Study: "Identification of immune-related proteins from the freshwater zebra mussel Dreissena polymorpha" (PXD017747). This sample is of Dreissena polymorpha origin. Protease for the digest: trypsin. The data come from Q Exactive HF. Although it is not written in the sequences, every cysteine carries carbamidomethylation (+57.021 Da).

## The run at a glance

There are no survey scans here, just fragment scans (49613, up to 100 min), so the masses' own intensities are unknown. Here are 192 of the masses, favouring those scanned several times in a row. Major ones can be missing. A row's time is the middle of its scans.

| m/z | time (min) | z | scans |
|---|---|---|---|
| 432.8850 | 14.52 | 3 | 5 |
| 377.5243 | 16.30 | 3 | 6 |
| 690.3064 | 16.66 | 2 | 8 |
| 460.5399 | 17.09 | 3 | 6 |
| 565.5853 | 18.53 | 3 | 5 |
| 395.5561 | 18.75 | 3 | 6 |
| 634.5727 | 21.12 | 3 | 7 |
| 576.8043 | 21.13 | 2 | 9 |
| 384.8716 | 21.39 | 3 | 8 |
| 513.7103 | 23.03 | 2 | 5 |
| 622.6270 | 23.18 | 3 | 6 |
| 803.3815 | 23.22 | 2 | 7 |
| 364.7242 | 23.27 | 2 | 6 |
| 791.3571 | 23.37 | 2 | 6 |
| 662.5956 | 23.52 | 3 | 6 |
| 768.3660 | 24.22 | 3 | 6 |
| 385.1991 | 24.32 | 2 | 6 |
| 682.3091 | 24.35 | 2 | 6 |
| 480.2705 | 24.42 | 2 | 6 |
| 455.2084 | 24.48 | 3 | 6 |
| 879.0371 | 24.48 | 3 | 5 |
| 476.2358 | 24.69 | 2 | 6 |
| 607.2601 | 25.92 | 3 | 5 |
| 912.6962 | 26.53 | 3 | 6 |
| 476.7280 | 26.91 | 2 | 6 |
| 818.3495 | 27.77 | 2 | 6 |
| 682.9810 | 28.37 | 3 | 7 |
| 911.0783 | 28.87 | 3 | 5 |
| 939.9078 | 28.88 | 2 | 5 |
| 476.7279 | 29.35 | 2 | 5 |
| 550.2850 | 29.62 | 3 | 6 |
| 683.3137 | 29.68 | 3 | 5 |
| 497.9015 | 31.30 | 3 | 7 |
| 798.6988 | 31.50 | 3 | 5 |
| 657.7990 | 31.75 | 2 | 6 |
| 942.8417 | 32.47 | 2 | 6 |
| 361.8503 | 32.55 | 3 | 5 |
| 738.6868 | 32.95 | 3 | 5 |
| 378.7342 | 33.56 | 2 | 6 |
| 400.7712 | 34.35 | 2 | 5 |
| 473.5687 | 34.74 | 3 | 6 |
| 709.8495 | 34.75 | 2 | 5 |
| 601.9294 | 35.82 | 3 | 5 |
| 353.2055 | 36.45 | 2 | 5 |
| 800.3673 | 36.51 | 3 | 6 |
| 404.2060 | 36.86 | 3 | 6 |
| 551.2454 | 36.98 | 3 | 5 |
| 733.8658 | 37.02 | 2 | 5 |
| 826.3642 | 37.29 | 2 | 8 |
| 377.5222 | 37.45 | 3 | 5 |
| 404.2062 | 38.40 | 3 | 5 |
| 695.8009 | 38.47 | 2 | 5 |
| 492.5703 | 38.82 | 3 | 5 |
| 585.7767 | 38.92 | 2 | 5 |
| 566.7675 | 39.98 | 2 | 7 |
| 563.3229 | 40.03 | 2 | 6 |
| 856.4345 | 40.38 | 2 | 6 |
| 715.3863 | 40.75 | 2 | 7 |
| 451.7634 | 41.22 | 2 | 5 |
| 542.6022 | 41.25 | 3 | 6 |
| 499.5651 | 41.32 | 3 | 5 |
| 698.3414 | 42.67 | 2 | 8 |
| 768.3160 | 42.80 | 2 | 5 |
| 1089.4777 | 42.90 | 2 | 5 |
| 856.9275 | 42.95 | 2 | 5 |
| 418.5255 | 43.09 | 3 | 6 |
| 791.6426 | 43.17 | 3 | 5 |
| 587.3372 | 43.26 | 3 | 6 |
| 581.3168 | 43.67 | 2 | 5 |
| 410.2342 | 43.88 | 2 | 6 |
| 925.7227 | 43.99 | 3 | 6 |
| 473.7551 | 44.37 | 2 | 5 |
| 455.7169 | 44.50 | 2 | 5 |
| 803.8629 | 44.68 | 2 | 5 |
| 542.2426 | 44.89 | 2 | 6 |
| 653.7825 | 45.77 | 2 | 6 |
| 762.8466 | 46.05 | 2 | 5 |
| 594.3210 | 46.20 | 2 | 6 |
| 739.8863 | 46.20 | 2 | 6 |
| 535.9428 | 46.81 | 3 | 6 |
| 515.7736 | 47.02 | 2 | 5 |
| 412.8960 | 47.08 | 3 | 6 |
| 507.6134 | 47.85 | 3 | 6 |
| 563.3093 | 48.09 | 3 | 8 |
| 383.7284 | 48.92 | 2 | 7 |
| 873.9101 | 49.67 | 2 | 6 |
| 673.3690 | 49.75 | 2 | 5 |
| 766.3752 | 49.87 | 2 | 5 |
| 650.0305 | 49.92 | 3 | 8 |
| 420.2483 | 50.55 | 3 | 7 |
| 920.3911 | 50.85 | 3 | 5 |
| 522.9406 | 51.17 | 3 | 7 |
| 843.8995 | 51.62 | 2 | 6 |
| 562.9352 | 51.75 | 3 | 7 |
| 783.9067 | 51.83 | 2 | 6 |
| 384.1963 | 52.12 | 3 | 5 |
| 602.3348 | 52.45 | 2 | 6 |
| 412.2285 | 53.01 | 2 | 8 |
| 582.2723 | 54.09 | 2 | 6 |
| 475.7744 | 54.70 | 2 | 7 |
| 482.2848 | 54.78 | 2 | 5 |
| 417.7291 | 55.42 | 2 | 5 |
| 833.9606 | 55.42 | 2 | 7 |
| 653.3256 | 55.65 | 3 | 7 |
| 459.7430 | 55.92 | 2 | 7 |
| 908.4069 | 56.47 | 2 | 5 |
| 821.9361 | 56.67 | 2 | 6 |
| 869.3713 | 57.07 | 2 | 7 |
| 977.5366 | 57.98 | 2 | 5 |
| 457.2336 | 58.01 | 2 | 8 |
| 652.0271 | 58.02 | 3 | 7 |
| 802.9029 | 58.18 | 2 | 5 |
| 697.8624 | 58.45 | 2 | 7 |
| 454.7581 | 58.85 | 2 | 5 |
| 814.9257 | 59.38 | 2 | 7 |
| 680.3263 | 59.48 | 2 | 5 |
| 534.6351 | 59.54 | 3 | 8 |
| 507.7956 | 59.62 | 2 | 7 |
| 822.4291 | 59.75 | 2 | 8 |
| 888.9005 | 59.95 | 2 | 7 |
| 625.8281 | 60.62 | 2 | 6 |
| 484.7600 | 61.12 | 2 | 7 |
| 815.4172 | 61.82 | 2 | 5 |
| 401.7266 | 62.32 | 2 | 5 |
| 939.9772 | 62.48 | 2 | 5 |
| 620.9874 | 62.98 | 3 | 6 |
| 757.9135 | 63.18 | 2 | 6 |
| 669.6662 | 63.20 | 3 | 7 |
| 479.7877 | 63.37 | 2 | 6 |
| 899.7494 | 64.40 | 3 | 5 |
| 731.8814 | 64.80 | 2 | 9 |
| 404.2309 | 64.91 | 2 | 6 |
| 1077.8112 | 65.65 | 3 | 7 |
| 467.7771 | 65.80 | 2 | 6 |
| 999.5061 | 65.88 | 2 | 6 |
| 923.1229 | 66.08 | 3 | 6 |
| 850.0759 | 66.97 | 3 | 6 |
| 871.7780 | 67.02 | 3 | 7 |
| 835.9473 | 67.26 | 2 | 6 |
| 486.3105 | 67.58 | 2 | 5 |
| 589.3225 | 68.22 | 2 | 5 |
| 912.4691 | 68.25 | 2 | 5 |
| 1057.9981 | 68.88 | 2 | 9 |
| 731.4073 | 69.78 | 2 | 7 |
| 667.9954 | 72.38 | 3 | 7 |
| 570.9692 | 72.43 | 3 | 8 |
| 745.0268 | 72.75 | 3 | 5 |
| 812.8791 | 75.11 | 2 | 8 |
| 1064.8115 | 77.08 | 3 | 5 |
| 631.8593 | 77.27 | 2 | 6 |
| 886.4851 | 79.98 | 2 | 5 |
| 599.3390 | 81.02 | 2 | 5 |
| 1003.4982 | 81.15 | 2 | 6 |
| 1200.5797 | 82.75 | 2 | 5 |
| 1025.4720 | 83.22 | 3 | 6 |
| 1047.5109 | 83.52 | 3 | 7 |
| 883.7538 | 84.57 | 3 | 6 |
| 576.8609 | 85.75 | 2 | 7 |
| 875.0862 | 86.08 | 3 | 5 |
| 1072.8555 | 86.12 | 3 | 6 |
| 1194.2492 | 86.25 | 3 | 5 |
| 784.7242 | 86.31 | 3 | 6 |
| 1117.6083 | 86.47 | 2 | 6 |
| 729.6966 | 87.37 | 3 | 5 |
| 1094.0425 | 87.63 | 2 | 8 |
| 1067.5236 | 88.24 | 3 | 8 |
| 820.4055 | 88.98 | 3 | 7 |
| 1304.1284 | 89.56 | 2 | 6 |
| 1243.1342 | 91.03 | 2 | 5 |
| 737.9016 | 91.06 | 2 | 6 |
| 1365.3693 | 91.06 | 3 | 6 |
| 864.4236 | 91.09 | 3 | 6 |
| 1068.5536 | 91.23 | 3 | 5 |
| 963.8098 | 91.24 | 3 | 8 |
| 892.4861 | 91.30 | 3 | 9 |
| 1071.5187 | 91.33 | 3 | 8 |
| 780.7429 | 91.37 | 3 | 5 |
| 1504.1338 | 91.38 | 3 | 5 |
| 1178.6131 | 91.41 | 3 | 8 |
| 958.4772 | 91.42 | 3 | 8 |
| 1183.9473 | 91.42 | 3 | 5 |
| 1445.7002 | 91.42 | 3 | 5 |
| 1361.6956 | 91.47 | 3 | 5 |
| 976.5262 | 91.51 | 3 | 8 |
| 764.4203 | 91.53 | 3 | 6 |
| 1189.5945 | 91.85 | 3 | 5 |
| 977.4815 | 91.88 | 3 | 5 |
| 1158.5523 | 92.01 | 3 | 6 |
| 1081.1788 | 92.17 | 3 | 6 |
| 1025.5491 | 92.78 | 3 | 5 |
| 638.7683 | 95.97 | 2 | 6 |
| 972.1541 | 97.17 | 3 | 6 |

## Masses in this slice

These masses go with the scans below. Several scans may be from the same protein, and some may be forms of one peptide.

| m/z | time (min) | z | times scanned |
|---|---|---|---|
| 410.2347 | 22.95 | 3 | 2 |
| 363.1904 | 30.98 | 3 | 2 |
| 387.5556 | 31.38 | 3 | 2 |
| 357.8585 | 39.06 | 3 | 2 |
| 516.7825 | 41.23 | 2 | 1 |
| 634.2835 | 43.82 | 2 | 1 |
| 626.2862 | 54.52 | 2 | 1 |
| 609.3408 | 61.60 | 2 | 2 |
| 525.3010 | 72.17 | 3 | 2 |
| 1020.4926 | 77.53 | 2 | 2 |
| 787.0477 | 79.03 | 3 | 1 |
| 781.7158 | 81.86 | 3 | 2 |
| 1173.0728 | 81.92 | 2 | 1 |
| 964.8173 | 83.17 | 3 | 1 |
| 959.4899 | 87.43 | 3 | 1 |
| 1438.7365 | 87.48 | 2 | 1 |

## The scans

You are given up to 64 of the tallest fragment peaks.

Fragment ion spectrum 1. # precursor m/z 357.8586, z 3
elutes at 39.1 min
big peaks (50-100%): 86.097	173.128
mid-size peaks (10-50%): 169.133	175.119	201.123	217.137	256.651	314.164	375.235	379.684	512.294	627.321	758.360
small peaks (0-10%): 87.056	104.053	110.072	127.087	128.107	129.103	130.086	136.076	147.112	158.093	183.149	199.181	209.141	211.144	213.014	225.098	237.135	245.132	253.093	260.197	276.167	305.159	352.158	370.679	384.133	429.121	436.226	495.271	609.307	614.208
What it could be:
- SLLMDHVTR (secure)
Source protein: FAS1 domain-containing protein (DPMN_084567, A0A9D3YET0)
Fragment ions: 86.097 -> imm. L/I | 104.053 -> imm. M | 110.072 -> imm. H | 158.093 -> y1-NH3 | 173.128 -> a2 | 175.119 -> y1 | 201.123 -> b2 | 209.141 -> HV-CO internal | 217.137 -> LM-CO internal | 225.098 -> DH-CO internal | 237.135 -> HV internal | 245.132 -> LM internal | 253.093 -> DH internal | 256.651 -> y4++ | 276.167 -> y2 | 305.159 -> y5-H2O++ | 314.164 -> y5++ | 370.679 -> y6-H2O++ | 375.235 -> y3 | 379.684 -> y6++ | 384.133 -> MDH internal | 436.226 -> y7++ | 495.271 -> y4-NH3 | 512.294 -> y4 | 609.307 -> y5-H2O | 627.321 -> y5 | 758.360 -> y6

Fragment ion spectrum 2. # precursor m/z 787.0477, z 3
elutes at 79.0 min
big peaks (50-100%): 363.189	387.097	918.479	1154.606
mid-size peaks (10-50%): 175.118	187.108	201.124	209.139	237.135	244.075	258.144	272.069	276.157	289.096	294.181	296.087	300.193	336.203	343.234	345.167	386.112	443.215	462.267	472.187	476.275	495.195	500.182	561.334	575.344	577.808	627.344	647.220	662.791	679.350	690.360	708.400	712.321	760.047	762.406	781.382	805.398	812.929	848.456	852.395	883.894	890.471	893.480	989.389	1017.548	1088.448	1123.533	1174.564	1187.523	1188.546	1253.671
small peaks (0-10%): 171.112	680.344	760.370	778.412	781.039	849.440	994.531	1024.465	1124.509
What it could be:
- QCDLM(ox)ATNGVVHVIDDVISEK (secure)
Source protein: FAS1 domain-containing protein (DPMN_084567, A0A9D3YET0)
Fragment ions: 201.124 -> IS internal | 209.139 -> VH-CO internal | 237.135 -> VH internal | 258.144 -> y2-H2O | 272.069 -> b2-NH3 | 276.157 -> y2 | 289.096 -> b2 | 300.193 -> VIS internal | 336.203 -> VVH internal | 363.189 -> y3 | 386.112 -> b3-H2O | 387.097 -> b3-NH3 | 443.215 -> VIDD internal | 476.275 -> y4 | 500.182 -> b4-NH3 | 575.344 -> y5 | 577.808 -> y10++ | 627.344 -> y11++ | 647.220 -> b5-NH3 | 662.791 -> b12-H2O++ | 690.360 -> y6 | 712.321 -> b13-H2O++ | 762.406 -> y14++ | 781.039 -> p-H2O+++ | 781.382 -> p-NH3+++ | 805.398 -> y7 | 812.929 -> y15++ | 848.456 -> y16++ | 883.894 -> b16-H2O++ | 918.479 -> y8 | 989.389 -> b9-H2O | 1017.548 -> y9 | 1088.448 -> b10-H2O | 1154.606 -> y10 | 1187.523 -> b11-H2O | 1253.671 -> y11

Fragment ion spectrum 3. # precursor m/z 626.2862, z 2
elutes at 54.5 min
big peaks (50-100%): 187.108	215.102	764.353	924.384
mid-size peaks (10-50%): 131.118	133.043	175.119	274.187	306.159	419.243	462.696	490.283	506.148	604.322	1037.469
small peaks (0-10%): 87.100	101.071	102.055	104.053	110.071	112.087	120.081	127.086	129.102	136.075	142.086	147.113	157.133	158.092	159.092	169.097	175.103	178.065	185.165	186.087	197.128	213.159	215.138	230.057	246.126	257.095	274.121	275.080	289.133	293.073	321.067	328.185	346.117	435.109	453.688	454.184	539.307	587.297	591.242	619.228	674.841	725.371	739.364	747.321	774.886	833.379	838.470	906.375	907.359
What it could be:
- DVICCNAIMR (secure)
Source protein: FAS1 domain-containing protein (DPMN_084567, A0A9D3YET0)
Fragment ions: 104.053 -> imm. M | 112.087 -> imm. R-NH3 | 133.043 -> imm. C(cam) | 158.092 -> y1-NH3 | 175.119 -> y1 | 185.165 -> VI-CO internal | 186.087 -> NA internal | 187.108 -> a2 | 213.159 -> VI internal | 215.102 -> b2 | 246.126 -> IC-CO internal | 274.121 -> IC internal | 275.080 -> CN internal | 289.133 -> y2-NH3 | 293.073 -> CC-CO internal | 306.159 -> y2 | 321.067 -> CC internal | 328.185 -> b3 | 346.117 -> CNA internal | 419.243 -> y3 | 435.109 -> CCN internal | 454.184 -> y7-NH3++ | 462.696 -> y7++ | 490.283 -> y4 | 506.148 -> CCNA internal | 587.297 -> y5-NH3 | 604.322 -> y5 | 747.321 -> y6-NH3 | 764.353 -> y6 | 907.359 -> y7-NH3 | 924.384 -> y7 | 1037.469 -> y8

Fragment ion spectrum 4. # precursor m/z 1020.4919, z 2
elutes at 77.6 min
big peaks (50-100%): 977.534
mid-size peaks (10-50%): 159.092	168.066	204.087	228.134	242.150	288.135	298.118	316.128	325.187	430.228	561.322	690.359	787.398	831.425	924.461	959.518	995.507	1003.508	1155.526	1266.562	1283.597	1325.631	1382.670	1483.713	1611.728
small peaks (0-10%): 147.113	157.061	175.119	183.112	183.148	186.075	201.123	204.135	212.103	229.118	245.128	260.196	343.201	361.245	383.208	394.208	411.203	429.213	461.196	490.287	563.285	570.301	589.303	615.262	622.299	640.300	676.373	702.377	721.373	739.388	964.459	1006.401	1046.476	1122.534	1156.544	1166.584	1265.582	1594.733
What it could be:
- EWLQTVQCASFEAETIK (secure)
Source protein: FAS1 domain-containing protein (DPMN_084567, A0A9D3YET0)
Fragment ions: 147.113 -> y1 | 159.092 -> imm. W | 183.112 -> TV-H2O internal | 201.123 -> TV internal | 228.134 -> VQ internal | 242.150 -> LQ internal | 260.196 -> y2 | 288.135 -> a2 | 298.118 -> b2-H2O | 316.128 -> b2 | 361.245 -> y3 | 411.203 -> b3-H2O | 429.213 -> b3 | 490.287 -> y4 | 561.322 -> y5 | 640.300 -> b5-H2O | 690.359 -> y6 | 739.388 -> b6-H2O | 924.461 -> y8 | 995.507 -> y9 | 1155.526 -> y10 | 1265.582 -> y11-H2O | 1266.562 -> y11-NH3 | 1283.597 -> y11 | 1382.670 -> y12 | 1483.713 -> y13 | 1594.733 -> y14-NH3

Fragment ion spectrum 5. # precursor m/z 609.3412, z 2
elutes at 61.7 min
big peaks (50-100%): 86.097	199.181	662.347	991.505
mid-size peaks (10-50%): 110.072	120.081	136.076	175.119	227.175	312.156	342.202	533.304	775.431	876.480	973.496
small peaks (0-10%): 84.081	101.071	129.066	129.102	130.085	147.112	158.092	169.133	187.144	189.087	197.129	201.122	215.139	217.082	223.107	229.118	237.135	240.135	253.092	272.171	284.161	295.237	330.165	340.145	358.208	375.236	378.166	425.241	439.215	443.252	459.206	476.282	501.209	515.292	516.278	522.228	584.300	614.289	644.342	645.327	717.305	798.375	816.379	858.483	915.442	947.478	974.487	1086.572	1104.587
What it could be:
- LLDTLEGTSLR (secure)
Source protein: FAS1 domain-containing protein (DPMN_084567, A0A9D3YET0)
Fragment ions: 86.097 -> imm. L/I | 158.092 -> y1-NH3 | 175.119 -> y1 | 187.144 -> TL-CO internal | 189.087 -> TS internal | 197.129 -> TL-H2O internal | 199.181 -> a2 | 201.122 -> SL internal | 215.139 -> TL internal | 217.082 -> DT internal | 227.175 -> b2 | 229.118 -> LD internal | 312.156 -> LDT-H2O internal | 330.165 -> LDT internal | 342.202 -> b3 | 358.208 -> y3-NH3 | 375.236 -> y3 | 425.241 -> b4-H2O | 443.252 -> b4 | 459.206 -> DTLE internal | 476.282 -> y4 | 515.292 -> y5-H2O | 516.278 -> y5-NH3 | 533.304 -> y5 | 644.342 -> y6-H2O | 645.327 -> y6-NH3 | 662.347 -> y6 | 775.431 -> y7 | 876.480 -> y8 | 973.496 -> y9-H2O | 974.487 -> y9-NH3 | 991.505 -> y9 | 1086.572 -> y10-H2O | 1104.587 -> y10

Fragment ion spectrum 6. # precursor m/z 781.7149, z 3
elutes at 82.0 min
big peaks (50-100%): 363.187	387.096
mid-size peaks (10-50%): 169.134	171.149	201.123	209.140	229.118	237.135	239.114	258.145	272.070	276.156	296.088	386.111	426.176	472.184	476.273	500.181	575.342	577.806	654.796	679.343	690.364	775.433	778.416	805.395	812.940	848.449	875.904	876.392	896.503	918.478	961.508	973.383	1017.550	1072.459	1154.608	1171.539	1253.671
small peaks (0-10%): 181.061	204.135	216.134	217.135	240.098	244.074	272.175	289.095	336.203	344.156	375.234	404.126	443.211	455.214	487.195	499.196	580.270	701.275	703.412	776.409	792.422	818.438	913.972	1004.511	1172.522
Compared with scan 2, the neutral mass is about 16.00 Da lighter. Shared peaks include that scan's y7, y8, y9, y10, y10++, y11, y15++ and y16++.
What it could be:
- QCDLMATNGVVHVIDDVISEK (secure)
Source protein: FAS1 domain-containing protein (DPMN_084567, A0A9D3YET0)
Fragment ions: 201.123 -> IS internal | 209.140 -> VH-CO internal | 229.118 -> DL internal | 237.135 -> VH internal | 258.145 -> y2-H2O | 272.070 -> b2-NH3 | 276.156 -> y2 | 289.095 -> b2 | 336.203 -> VVH internal | 344.156 -> ATNG internal | 363.187 -> y3 | 386.111 -> b3-H2O | 387.096 -> b3-NH3 | 404.126 -> b3 | 443.211 -> VIDD internal | 476.273 -> y4 | 499.196 -> b4-H2O | 500.181 -> b4-NH3 | 575.342 -> y5 | 577.806 -> y10++ | 654.796 -> b12-H2O++ | 690.364 -> y6 | 701.275 -> b6-H2O | 805.395 -> y7 | 812.940 -> y15++ | 848.449 -> y16++ | 875.904 -> b16-H2O++ | 876.392 -> b16-NH3++ | 913.972 -> y17++ | 918.478 -> y8 | 961.508 -> y18-H2O++ | 973.383 -> b9-H2O | 1017.550 -> y9 | 1072.459 -> b10-H2O | 1154.608 -> y10 | 1171.539 -> b11-H2O | 1172.522 -> b11-NH3 | 1253.671 -> y11

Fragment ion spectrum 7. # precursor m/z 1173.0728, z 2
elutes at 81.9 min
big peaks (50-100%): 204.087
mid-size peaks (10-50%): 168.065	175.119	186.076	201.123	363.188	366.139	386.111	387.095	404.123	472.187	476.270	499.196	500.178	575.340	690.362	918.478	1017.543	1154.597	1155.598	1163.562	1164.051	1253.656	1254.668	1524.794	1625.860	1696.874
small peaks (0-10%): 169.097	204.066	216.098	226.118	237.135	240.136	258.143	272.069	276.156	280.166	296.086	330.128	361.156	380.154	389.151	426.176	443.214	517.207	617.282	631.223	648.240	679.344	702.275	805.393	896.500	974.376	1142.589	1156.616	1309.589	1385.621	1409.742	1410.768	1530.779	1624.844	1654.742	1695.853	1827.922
What it could be:
- QCDLMATN(deam)GVVHVIDDVISEK as its M+1 isotope (probable)
Source protein: FAS1 domain-containing protein (DPMN_084567, A0A9D3YET0)
Fragment ions: 201.123 -> IS internal | 237.135 -> VH internal | 258.143 -> y2-H2O | 272.069 -> b2-NH3 | 276.156 -> y2 | 330.128 -> DDV internal | 363.188 -> y3 | 386.111 -> b3-H2O | 387.095 -> b3-NH3 | 389.151 -> CDL internal | 404.123 -> b3 | 443.214 -> VIDD internal | 476.270 -> y4 | 499.196 -> b4-H2O | 500.178 -> b4-NH3 | 517.207 -> b4 | 575.340 -> y5 | 631.223 -> b5-NH3 | 648.240 -> b5 | 690.362 -> y6 | 805.393 -> y7 | 918.478 -> y8 | 974.376 -> b9-H2O | 1017.543 -> y9 | 1154.597 -> y10 | 1155.598 -> y10 M+1 | 1163.562 -> p-H2O++ | 1164.051 -> p-NH3++ | 1253.656 -> y11 | 1254.668 -> y11 M+1 | 1309.589 -> b12-H2O | 1409.742 -> y13 | 1524.794 -> y14 | 1625.860 -> y15 | 1654.742 -> b15 | 1696.874 -> y16 | 1827.922 -> y17

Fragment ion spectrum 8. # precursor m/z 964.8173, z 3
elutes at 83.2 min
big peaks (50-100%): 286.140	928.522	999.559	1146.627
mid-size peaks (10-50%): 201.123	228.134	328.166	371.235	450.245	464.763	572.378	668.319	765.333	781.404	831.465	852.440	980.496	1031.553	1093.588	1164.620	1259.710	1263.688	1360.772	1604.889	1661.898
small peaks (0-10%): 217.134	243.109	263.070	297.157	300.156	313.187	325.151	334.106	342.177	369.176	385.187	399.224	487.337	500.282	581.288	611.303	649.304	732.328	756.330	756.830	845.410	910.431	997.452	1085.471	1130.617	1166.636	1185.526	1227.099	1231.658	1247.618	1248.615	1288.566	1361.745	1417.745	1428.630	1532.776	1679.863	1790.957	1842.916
What it could be:
- VADIADM(ox)LQEEGPFTLFAPTNEALKR (secure)
Source protein: FAS1 domain-containing protein (DPMN_084567, A0A9D3YET0)
Fragment ions: 263.070 -> DM(ox) internal | 286.140 -> b3 | 300.156 -> ADI internal | 334.106 -> ADM(ox) internal | 399.224 -> b4 | 464.763 -> y8++ | 487.337 -> y4 | 500.282 -> y9++ | 732.328 -> b7 | 831.465 -> y7 | 845.410 -> b8 | 928.522 -> y8 | 999.559 -> y9 | 1085.471 -> b10-NH3 | 1146.627 -> y10 | 1247.618 -> y22++ | 1259.710 -> y11 | 1288.566 -> b12 | 1360.772 -> y12 | 1604.889 -> y14 | 1661.898 -> y15 | 1790.957 -> y16
Likely also present: QRNSYGGFSSTQDTVVALQALSMFGAR/3 at m/z 964.48, with 450.245 -> y4 | 581.288 -> y5 | 649.304 -> b5 | 668.319 -> y6 | 781.404 -> y7 | 852.440 -> y8 | 980.496 -> y9 | 997.452 -> b9 | 1093.588 -> y10 | 1164.620 -> y11 | 1185.526 -> b11 | 1263.688 -> y12

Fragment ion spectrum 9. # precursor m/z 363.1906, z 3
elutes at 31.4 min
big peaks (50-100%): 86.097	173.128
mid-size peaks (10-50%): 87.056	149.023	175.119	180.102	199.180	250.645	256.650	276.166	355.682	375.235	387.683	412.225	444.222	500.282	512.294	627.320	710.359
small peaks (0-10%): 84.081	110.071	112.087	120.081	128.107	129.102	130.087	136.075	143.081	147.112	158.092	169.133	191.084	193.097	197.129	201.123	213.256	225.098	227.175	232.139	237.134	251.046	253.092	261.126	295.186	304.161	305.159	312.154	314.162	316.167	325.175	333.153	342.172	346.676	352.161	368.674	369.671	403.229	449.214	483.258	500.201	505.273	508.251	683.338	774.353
Against scan 1, this peptide measures about 16.00 Da heavier. Recurring here: that scan's b2, y1, y2, y3, y4, y4++, y5 and y5++. Shifted by that mass, divided by the ion's charge: that scan's y6 to 774.353, y6++ to 387.683, y7++ to 444.222.
What it could be:
- SLLM(ox)DHVTR (secure)
Source protein: FAS1 domain-containing protein (DPMN_084567, A0A9D3YET0)
Fragment ions: 86.097 -> imm. L/I | 110.071 -> imm. H | 112.087 -> imm. R-NH3 | 158.092 -> y1-NH3 | 173.128 -> a2 | 175.119 -> y1 | 199.180 -> LL-CO internal | 201.123 -> b2 | 225.098 -> DH-CO internal | 227.175 -> LL internal | 237.134 -> HV internal | 253.092 -> DH internal | 256.650 -> y4++ | 261.126 -> LM(ox) internal | 276.166 -> y2 | 305.159 -> y5-H2O++ | 314.162 -> y5++ | 352.161 -> DHV internal | 355.682 -> y6-CH4SO++ | 375.235 -> y3 | 387.683 -> y6++ | 412.225 -> y7-CH4SO++ | 444.222 -> y7++ | 512.294 -> y4 | 627.320 -> y5 | 710.359 -> y6-CH4SO | 774.353 -> y6

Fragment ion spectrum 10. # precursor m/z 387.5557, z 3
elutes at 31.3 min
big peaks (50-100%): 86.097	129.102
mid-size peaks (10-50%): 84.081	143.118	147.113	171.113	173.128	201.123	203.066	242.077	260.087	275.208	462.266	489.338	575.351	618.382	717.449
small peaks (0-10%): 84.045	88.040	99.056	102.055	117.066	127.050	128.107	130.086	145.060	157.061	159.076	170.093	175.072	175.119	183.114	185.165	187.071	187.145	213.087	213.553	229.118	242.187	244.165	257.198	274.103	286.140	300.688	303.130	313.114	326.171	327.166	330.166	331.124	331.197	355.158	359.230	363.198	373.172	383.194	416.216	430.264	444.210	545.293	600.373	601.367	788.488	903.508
What it could be:
- LGSDAVETLKK (secure)
Source protein: FAS1 domain-containing protein (DPMN_084567, A0A9D3YET0)
Fragment ions: 84.045 -> imm. E-H2O | 84.081 -> imm. K-NH3 | 86.097 -> imm. L/I | 88.040 -> imm. D | 102.055 -> imm. E | 129.102 -> y1-H2O | 130.086 -> y1-NH3 | 143.118 -> a2 | 147.113 -> y1 | 171.113 -> b2 | 242.077 -> GSD-H2O internal | 257.198 -> y2-H2O | 260.087 -> GSD internal | 274.103 -> SDA internal | 275.208 -> y2 | 286.140 -> DAV internal | 300.688 -> y5-H2O++ | 330.166 -> VET internal | 331.124 -> GSDA internal | 355.158 -> b4-H2O | 359.230 -> y6++ | 373.172 -> b4 | 416.216 -> a5 | 444.210 -> b5 | 489.338 -> y4 | 600.373 -> y5-H2O | 618.382 -> y5 | 717.449 -> y6 | 788.488 -> y7 | 903.508 -> y8

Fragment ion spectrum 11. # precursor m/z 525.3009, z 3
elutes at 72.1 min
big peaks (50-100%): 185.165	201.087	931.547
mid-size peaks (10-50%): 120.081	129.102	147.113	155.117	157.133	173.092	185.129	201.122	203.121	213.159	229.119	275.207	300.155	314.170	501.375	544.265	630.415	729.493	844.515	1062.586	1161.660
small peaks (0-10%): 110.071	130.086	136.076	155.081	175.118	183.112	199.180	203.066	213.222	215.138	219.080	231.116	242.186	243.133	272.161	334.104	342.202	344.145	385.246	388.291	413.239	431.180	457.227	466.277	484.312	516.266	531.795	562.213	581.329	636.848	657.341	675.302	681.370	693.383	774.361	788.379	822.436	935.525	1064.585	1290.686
What it could be:
- VLAEVMSDVELLKK (secure)
Source protein: FAS1 domain-containing protein (DPMN_084567, A0A9D3YET0)
Fragment ions: 129.102 -> y1-H2O | 130.086 -> y1-NH3 | 147.113 -> y1 | 157.133 -> LA-CO internal | 173.092 -> AE-CO internal | 185.129 -> LA internal | 185.165 -> a2 | 201.087 -> AE internal | 201.122 -> EV-CO internal | 203.066 -> SD internal | 203.121 -> VM-CO internal | 213.159 -> b2 | 215.138 -> EL-CO internal | 219.080 -> MS internal | 229.119 -> EV internal | 231.116 -> VM internal | 242.186 -> LK internal | 243.133 -> EL internal | 275.207 -> y2 | 300.155 -> AEV internal | 314.170 -> LAE internal | 334.104 -> MSD internal | 342.202 -> VEL internal | 344.145 -> DVE internal | 385.246 -> a4 | 388.291 -> y3 | 413.239 -> b4 | 431.180 -> SDVE internal | 457.227 -> DVEL internal | 466.277 -> y8++ | 484.312 -> ELLK internal | 501.375 -> y4 | 531.795 -> y9++ | 581.329 -> y10++ | 630.415 -> y5 | 636.848 -> y11-H2O++ | 681.370 -> y12++ | 729.493 -> y6 | 844.515 -> y7 | 931.547 -> y8 | 1062.586 -> y9 | 1161.660 -> y10 | 1290.686 -> y11

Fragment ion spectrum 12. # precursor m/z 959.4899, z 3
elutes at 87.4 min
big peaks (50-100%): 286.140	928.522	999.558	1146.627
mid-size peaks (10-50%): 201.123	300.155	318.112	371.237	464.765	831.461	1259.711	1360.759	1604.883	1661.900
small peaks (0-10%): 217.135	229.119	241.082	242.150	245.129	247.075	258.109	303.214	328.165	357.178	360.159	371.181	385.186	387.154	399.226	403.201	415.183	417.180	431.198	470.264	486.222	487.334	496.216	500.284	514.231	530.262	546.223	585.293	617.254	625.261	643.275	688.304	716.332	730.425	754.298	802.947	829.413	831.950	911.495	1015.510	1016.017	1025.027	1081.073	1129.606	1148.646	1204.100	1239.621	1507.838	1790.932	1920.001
Relative to scan 8, the neutral mass is about 15.98 Da lighter. Recurring here: that scan's y9, y9++, y10, y11, y12, y14, y15 and y16. Shifted by that mass, divided by the ion's charge: scan 8's b7 to 716.332, b8 to 829.413, y22++ to 1239.621.
What it could be:
- VADIADMLQEEGPFTLFAPTNEALKR (secure)
Source protein: FAS1 domain-containing protein (DPMN_084567, A0A9D3YET0)
Fragment ions: 201.123 -> DI-CO internal | 217.135 -> PF-CO internal | 229.119 -> DI internal | 242.150 -> LQ internal | 245.129 -> PF internal | 247.075 -> DM internal | 258.109 -> QE internal | 286.140 -> b3 | 300.155 -> ADI internal | 303.214 -> y2 | 318.112 -> ADM internal | 360.159 -> DML internal | 387.154 -> QEE internal | 399.226 -> b4 | 403.201 -> GPFT internal | 415.183 -> DIAD internal | 431.198 -> IADM internal | 464.765 -> y8++ | 470.264 -> b5 | 487.334 -> y4 | 500.284 -> y9++ | 585.293 -> b6 | 716.332 -> b7 | 730.425 -> y6 | 802.947 -> y14++ | 829.413 -> b8 | 831.461 -> y7 | 911.495 -> y8-NH3 | 928.522 -> y8 | 999.558 -> y9 | 1015.510 -> y18-H2O++ | 1016.017 -> y18-NH3++ | 1081.073 -> y19++ | 1129.606 -> y10-NH3 | 1146.627 -> y10 | 1204.100 -> y21++ | 1239.621 -> y22++ | 1259.711 -> y11 | 1360.759 -> y12 | 1507.838 -> y13 | 1604.883 -> y14 | 1661.900 -> y15 | 1790.932 -> y16 | 1920.001 -> y17

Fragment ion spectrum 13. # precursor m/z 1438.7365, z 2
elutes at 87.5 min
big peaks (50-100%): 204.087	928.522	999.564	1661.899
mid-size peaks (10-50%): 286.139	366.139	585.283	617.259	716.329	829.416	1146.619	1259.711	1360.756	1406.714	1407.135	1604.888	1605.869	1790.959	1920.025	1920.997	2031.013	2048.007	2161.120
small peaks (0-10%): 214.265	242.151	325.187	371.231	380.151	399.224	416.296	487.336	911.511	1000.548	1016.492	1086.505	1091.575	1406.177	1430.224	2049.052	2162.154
Same neutral mass as scan 12, at another charge and at about the same time. The peaks in common include that scan's y8, y9, y10, y11, y12, y14, y15 and y16.
What it could be:
- VADIADMLQEEGPFTLFAPTNEALKR (secure)
Source protein: FAS1 domain-containing protein (DPMN_084567, A0A9D3YET0)
Fragment ions: 242.151 -> LQ internal | 286.139 -> b3 | 371.231 -> a4 | 399.224 -> b4 | 416.296 -> y3 | 487.336 -> y4 | 585.283 -> b6 | 716.329 -> b7 | 829.416 -> b8 | 911.511 -> y8-NH3 | 928.522 -> y8 | 999.564 -> y9 | 1086.505 -> b10 | 1146.619 -> y10 | 1259.711 -> y11 | 1360.756 -> y12 | 1430.224 -> p-NH3++ | 1604.888 -> y14 | 1661.899 -> y15 | 1790.959 -> y16 | 2031.013 -> y18-NH3 | 2048.007 -> y18 | 2161.120 -> y19

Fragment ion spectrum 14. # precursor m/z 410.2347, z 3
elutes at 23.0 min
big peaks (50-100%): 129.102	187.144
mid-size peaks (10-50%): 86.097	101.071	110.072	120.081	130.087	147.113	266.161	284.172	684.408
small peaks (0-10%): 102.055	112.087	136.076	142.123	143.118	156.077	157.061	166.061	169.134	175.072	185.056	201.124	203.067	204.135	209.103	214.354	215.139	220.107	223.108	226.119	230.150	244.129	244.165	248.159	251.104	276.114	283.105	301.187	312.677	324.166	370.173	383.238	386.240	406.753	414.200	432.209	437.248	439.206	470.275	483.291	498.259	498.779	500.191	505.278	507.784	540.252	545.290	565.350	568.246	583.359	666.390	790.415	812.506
What it could be:
- TLSDKTLSVHK (secure)
Source protein: FAS1 domain-containing protein (DPMN_084567, A0A9D3YET0)
Fragment ions: 86.097 -> imm. L/I | 110.072 -> imm. H | 129.102 -> y1-H2O | 130.087 -> y1-NH3 | 147.113 -> y1 | 175.072 -> SD-CO internal | 185.056 -> SD-H2O internal | 187.144 -> a2 | 201.124 -> LS internal | 203.067 -> SD internal | 215.139 -> b2 | 230.150 -> KT internal | 244.129 -> DK internal | 266.161 -> y2-H2O | 284.172 -> y2 | 324.166 -> SVH internal | 383.238 -> y3 | 406.753 -> y7++ | 432.209 -> SDKT internal | 437.248 -> LSVH internal | 470.275 -> y4 | 498.779 -> y9-H2O++ | 507.784 -> y9++ | 545.290 -> b5 | 565.350 -> y5-H2O | 583.359 -> y5 | 666.390 -> y6-H2O | 684.408 -> y6 | 812.506 -> y7

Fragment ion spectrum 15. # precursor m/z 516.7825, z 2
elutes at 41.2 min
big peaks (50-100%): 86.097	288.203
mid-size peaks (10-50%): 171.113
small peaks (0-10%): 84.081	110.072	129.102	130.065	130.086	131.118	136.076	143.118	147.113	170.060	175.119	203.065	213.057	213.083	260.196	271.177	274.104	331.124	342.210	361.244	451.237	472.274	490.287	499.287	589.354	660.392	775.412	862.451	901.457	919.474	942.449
Relative to scan 10, this peptide measures about 128.09 Da lighter. Recurring here: that scan's b2 and y1. Shifted by that mass: that scan's y4 to 361.244 (y3 here), y5 to 490.287 (y4 here), y6 to 589.354 (y5 here), y7 to 660.392 (y6 here), y8 to 775.412 (y7 here).
What it could be:
- LGSDAVETLK (secure)
Source protein: FAS1 domain-containing protein (DPMN_084567, A0A9D3YET0)
Fragment ions: 84.081 -> imm. K-NH3 | 86.097 -> imm. L/I | 129.102 -> y1-H2O | 130.086 -> y1-NH3 | 143.118 -> a2 | 147.113 -> y1 | 171.113 -> b2 | 203.065 -> SD internal | 260.196 -> y2 | 274.104 -> SDA internal | 331.124 -> GSDA internal | 361.244 -> y3 | 451.237 -> y9-H2O++ | 472.274 -> y4-H2O | 490.287 -> y4 | 589.354 -> y5 | 660.392 -> y6 | 775.412 -> y7 | 862.451 -> y8 | 901.457 -> y9-H2O | 919.474 -> y9

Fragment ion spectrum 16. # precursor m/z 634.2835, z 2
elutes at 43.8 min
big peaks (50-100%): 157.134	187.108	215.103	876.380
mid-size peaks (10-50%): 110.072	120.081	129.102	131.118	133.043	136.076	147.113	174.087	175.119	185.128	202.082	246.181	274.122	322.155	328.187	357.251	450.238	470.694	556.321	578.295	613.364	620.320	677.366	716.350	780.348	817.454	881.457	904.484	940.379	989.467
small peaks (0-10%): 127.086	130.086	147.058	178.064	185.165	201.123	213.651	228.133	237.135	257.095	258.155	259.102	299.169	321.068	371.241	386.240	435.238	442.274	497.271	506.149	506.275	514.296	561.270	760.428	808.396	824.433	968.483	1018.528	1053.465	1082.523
Compared with scan 3, the neutral mass is about 15.99 Da heavier. The peaks in common include that scan's b2, b3 and y1. Shifted by that mass: scan 3's y2 to 322.155, y3 to 435.238, y4 to 506.275, y5 to 620.320, y6 to 780.348.
What it could be:
- DVICCNAIM(ox)R (secure)
Source protein: FAS1 domain-containing protein (DPMN_084567, A0A9D3YET0)
Fragment ions: 133.043 -> imm. C(cam) | 175.119 -> y1 | 187.108 -> a2 | 215.103 -> b2 | 258.155 -> y2-CH4SO | 322.155 -> y2 | 328.187 -> b3 | 371.241 -> y3-CH4SO | 435.238 -> y3 | 442.274 -> y4-CH4SO | 470.694 -> y7++ | 506.149 -> CCNA internal | 506.275 -> y4 | 556.321 -> y5-CH4SO | 620.320 -> y5 | 716.350 -> y6-CH4SO | 780.348 -> y6 | 876.380 -> y7-CH4SO | 940.379 -> y7 | 989.467 -> y8-CH4SO | 1053.465 -> y8
Likely also present: ALNSGFVQGM(ox)VK/2 at m/z 633.83, with 147.113 -> y1 | 185.128 -> b2 | 246.181 -> y2 | 299.169 -> b3 | 450.238 -> y4 | 578.295 -> y5 | 677.366 -> y6 | 824.433 -> y7 | 881.457 -> y8 | 968.483 -> y9 | 1082.523 -> y10

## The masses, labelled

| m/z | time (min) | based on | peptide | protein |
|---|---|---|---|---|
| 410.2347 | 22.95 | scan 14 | TLSDKTLSVHK | FAS1 domain-containing protein (A0A9D3YET0) |
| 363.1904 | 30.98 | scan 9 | SLLM(ox)DHVTR | FAS1 domain-containing protein (A0A9D3YET0) |
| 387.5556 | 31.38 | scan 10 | LGSDAVETLKK | FAS1 domain-containing protein (A0A9D3YET0) |
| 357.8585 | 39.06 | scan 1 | SLLMDHVTR | FAS1 domain-containing protein (A0A9D3YET0) |
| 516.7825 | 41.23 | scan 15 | LGSDAVETLK | FAS1 domain-containing protein (A0A9D3YET0) |
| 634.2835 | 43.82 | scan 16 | DVICCNAIM(ox)R | FAS1 domain-containing protein (A0A9D3YET0) |
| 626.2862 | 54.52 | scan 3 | DVICCNAIMR | FAS1 domain-containing protein (A0A9D3YET0) |
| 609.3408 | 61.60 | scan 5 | LLDTLEGTSLR | FAS1 domain-containing protein (A0A9D3YET0) |
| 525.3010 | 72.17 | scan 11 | VLAEVMSDVELLKK | FAS1 domain-containing protein (A0A9D3YET0) |
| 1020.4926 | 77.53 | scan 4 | EWLQTVQCASFEAETIK | FAS1 domain-containing protein (A0A9D3YET0) |
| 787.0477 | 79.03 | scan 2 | QCDLM(ox)ATNGVVHVIDDVISEK | FAS1 domain-containing protein (A0A9D3YET0) |
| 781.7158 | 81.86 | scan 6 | QCDLMATNGVVHVIDDVISEK | FAS1 domain-containing protein (A0A9D3YET0) |
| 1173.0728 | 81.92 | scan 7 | QCDLMATN(deam)GVVHVIDDVISEK as its M+1 isotope | FAS1 domain-containing protein (A0A9D3YET0) |
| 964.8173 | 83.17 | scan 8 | VADIADM(ox)LQEEGPFTLFAPTNEALKR | FAS1 domain-containing protein (A0A9D3YET0) |
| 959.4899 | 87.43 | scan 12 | VADIADMLQEEGPFTLFAPTNEALKR | FAS1 domain-containing protein (A0A9D3YET0) |
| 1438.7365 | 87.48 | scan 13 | VADIADMLQEEGPFTLFAPTNEALKR | FAS1 domain-containing protein (A0A9D3YET0) |

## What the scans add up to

- Scans 1, 2, 3, 4, 5, 6, 7, 8, 9, 10, 11, 12, 13, 14, 15 and 16: 10 peptides of FAS1 domain-containing protein (DPMN_084567, A0A9D3YET0). These scans cover residues 547-560, 581-591, 603-619, 658-694, 701-719, 730-740 and 755-775 of its 794 residues.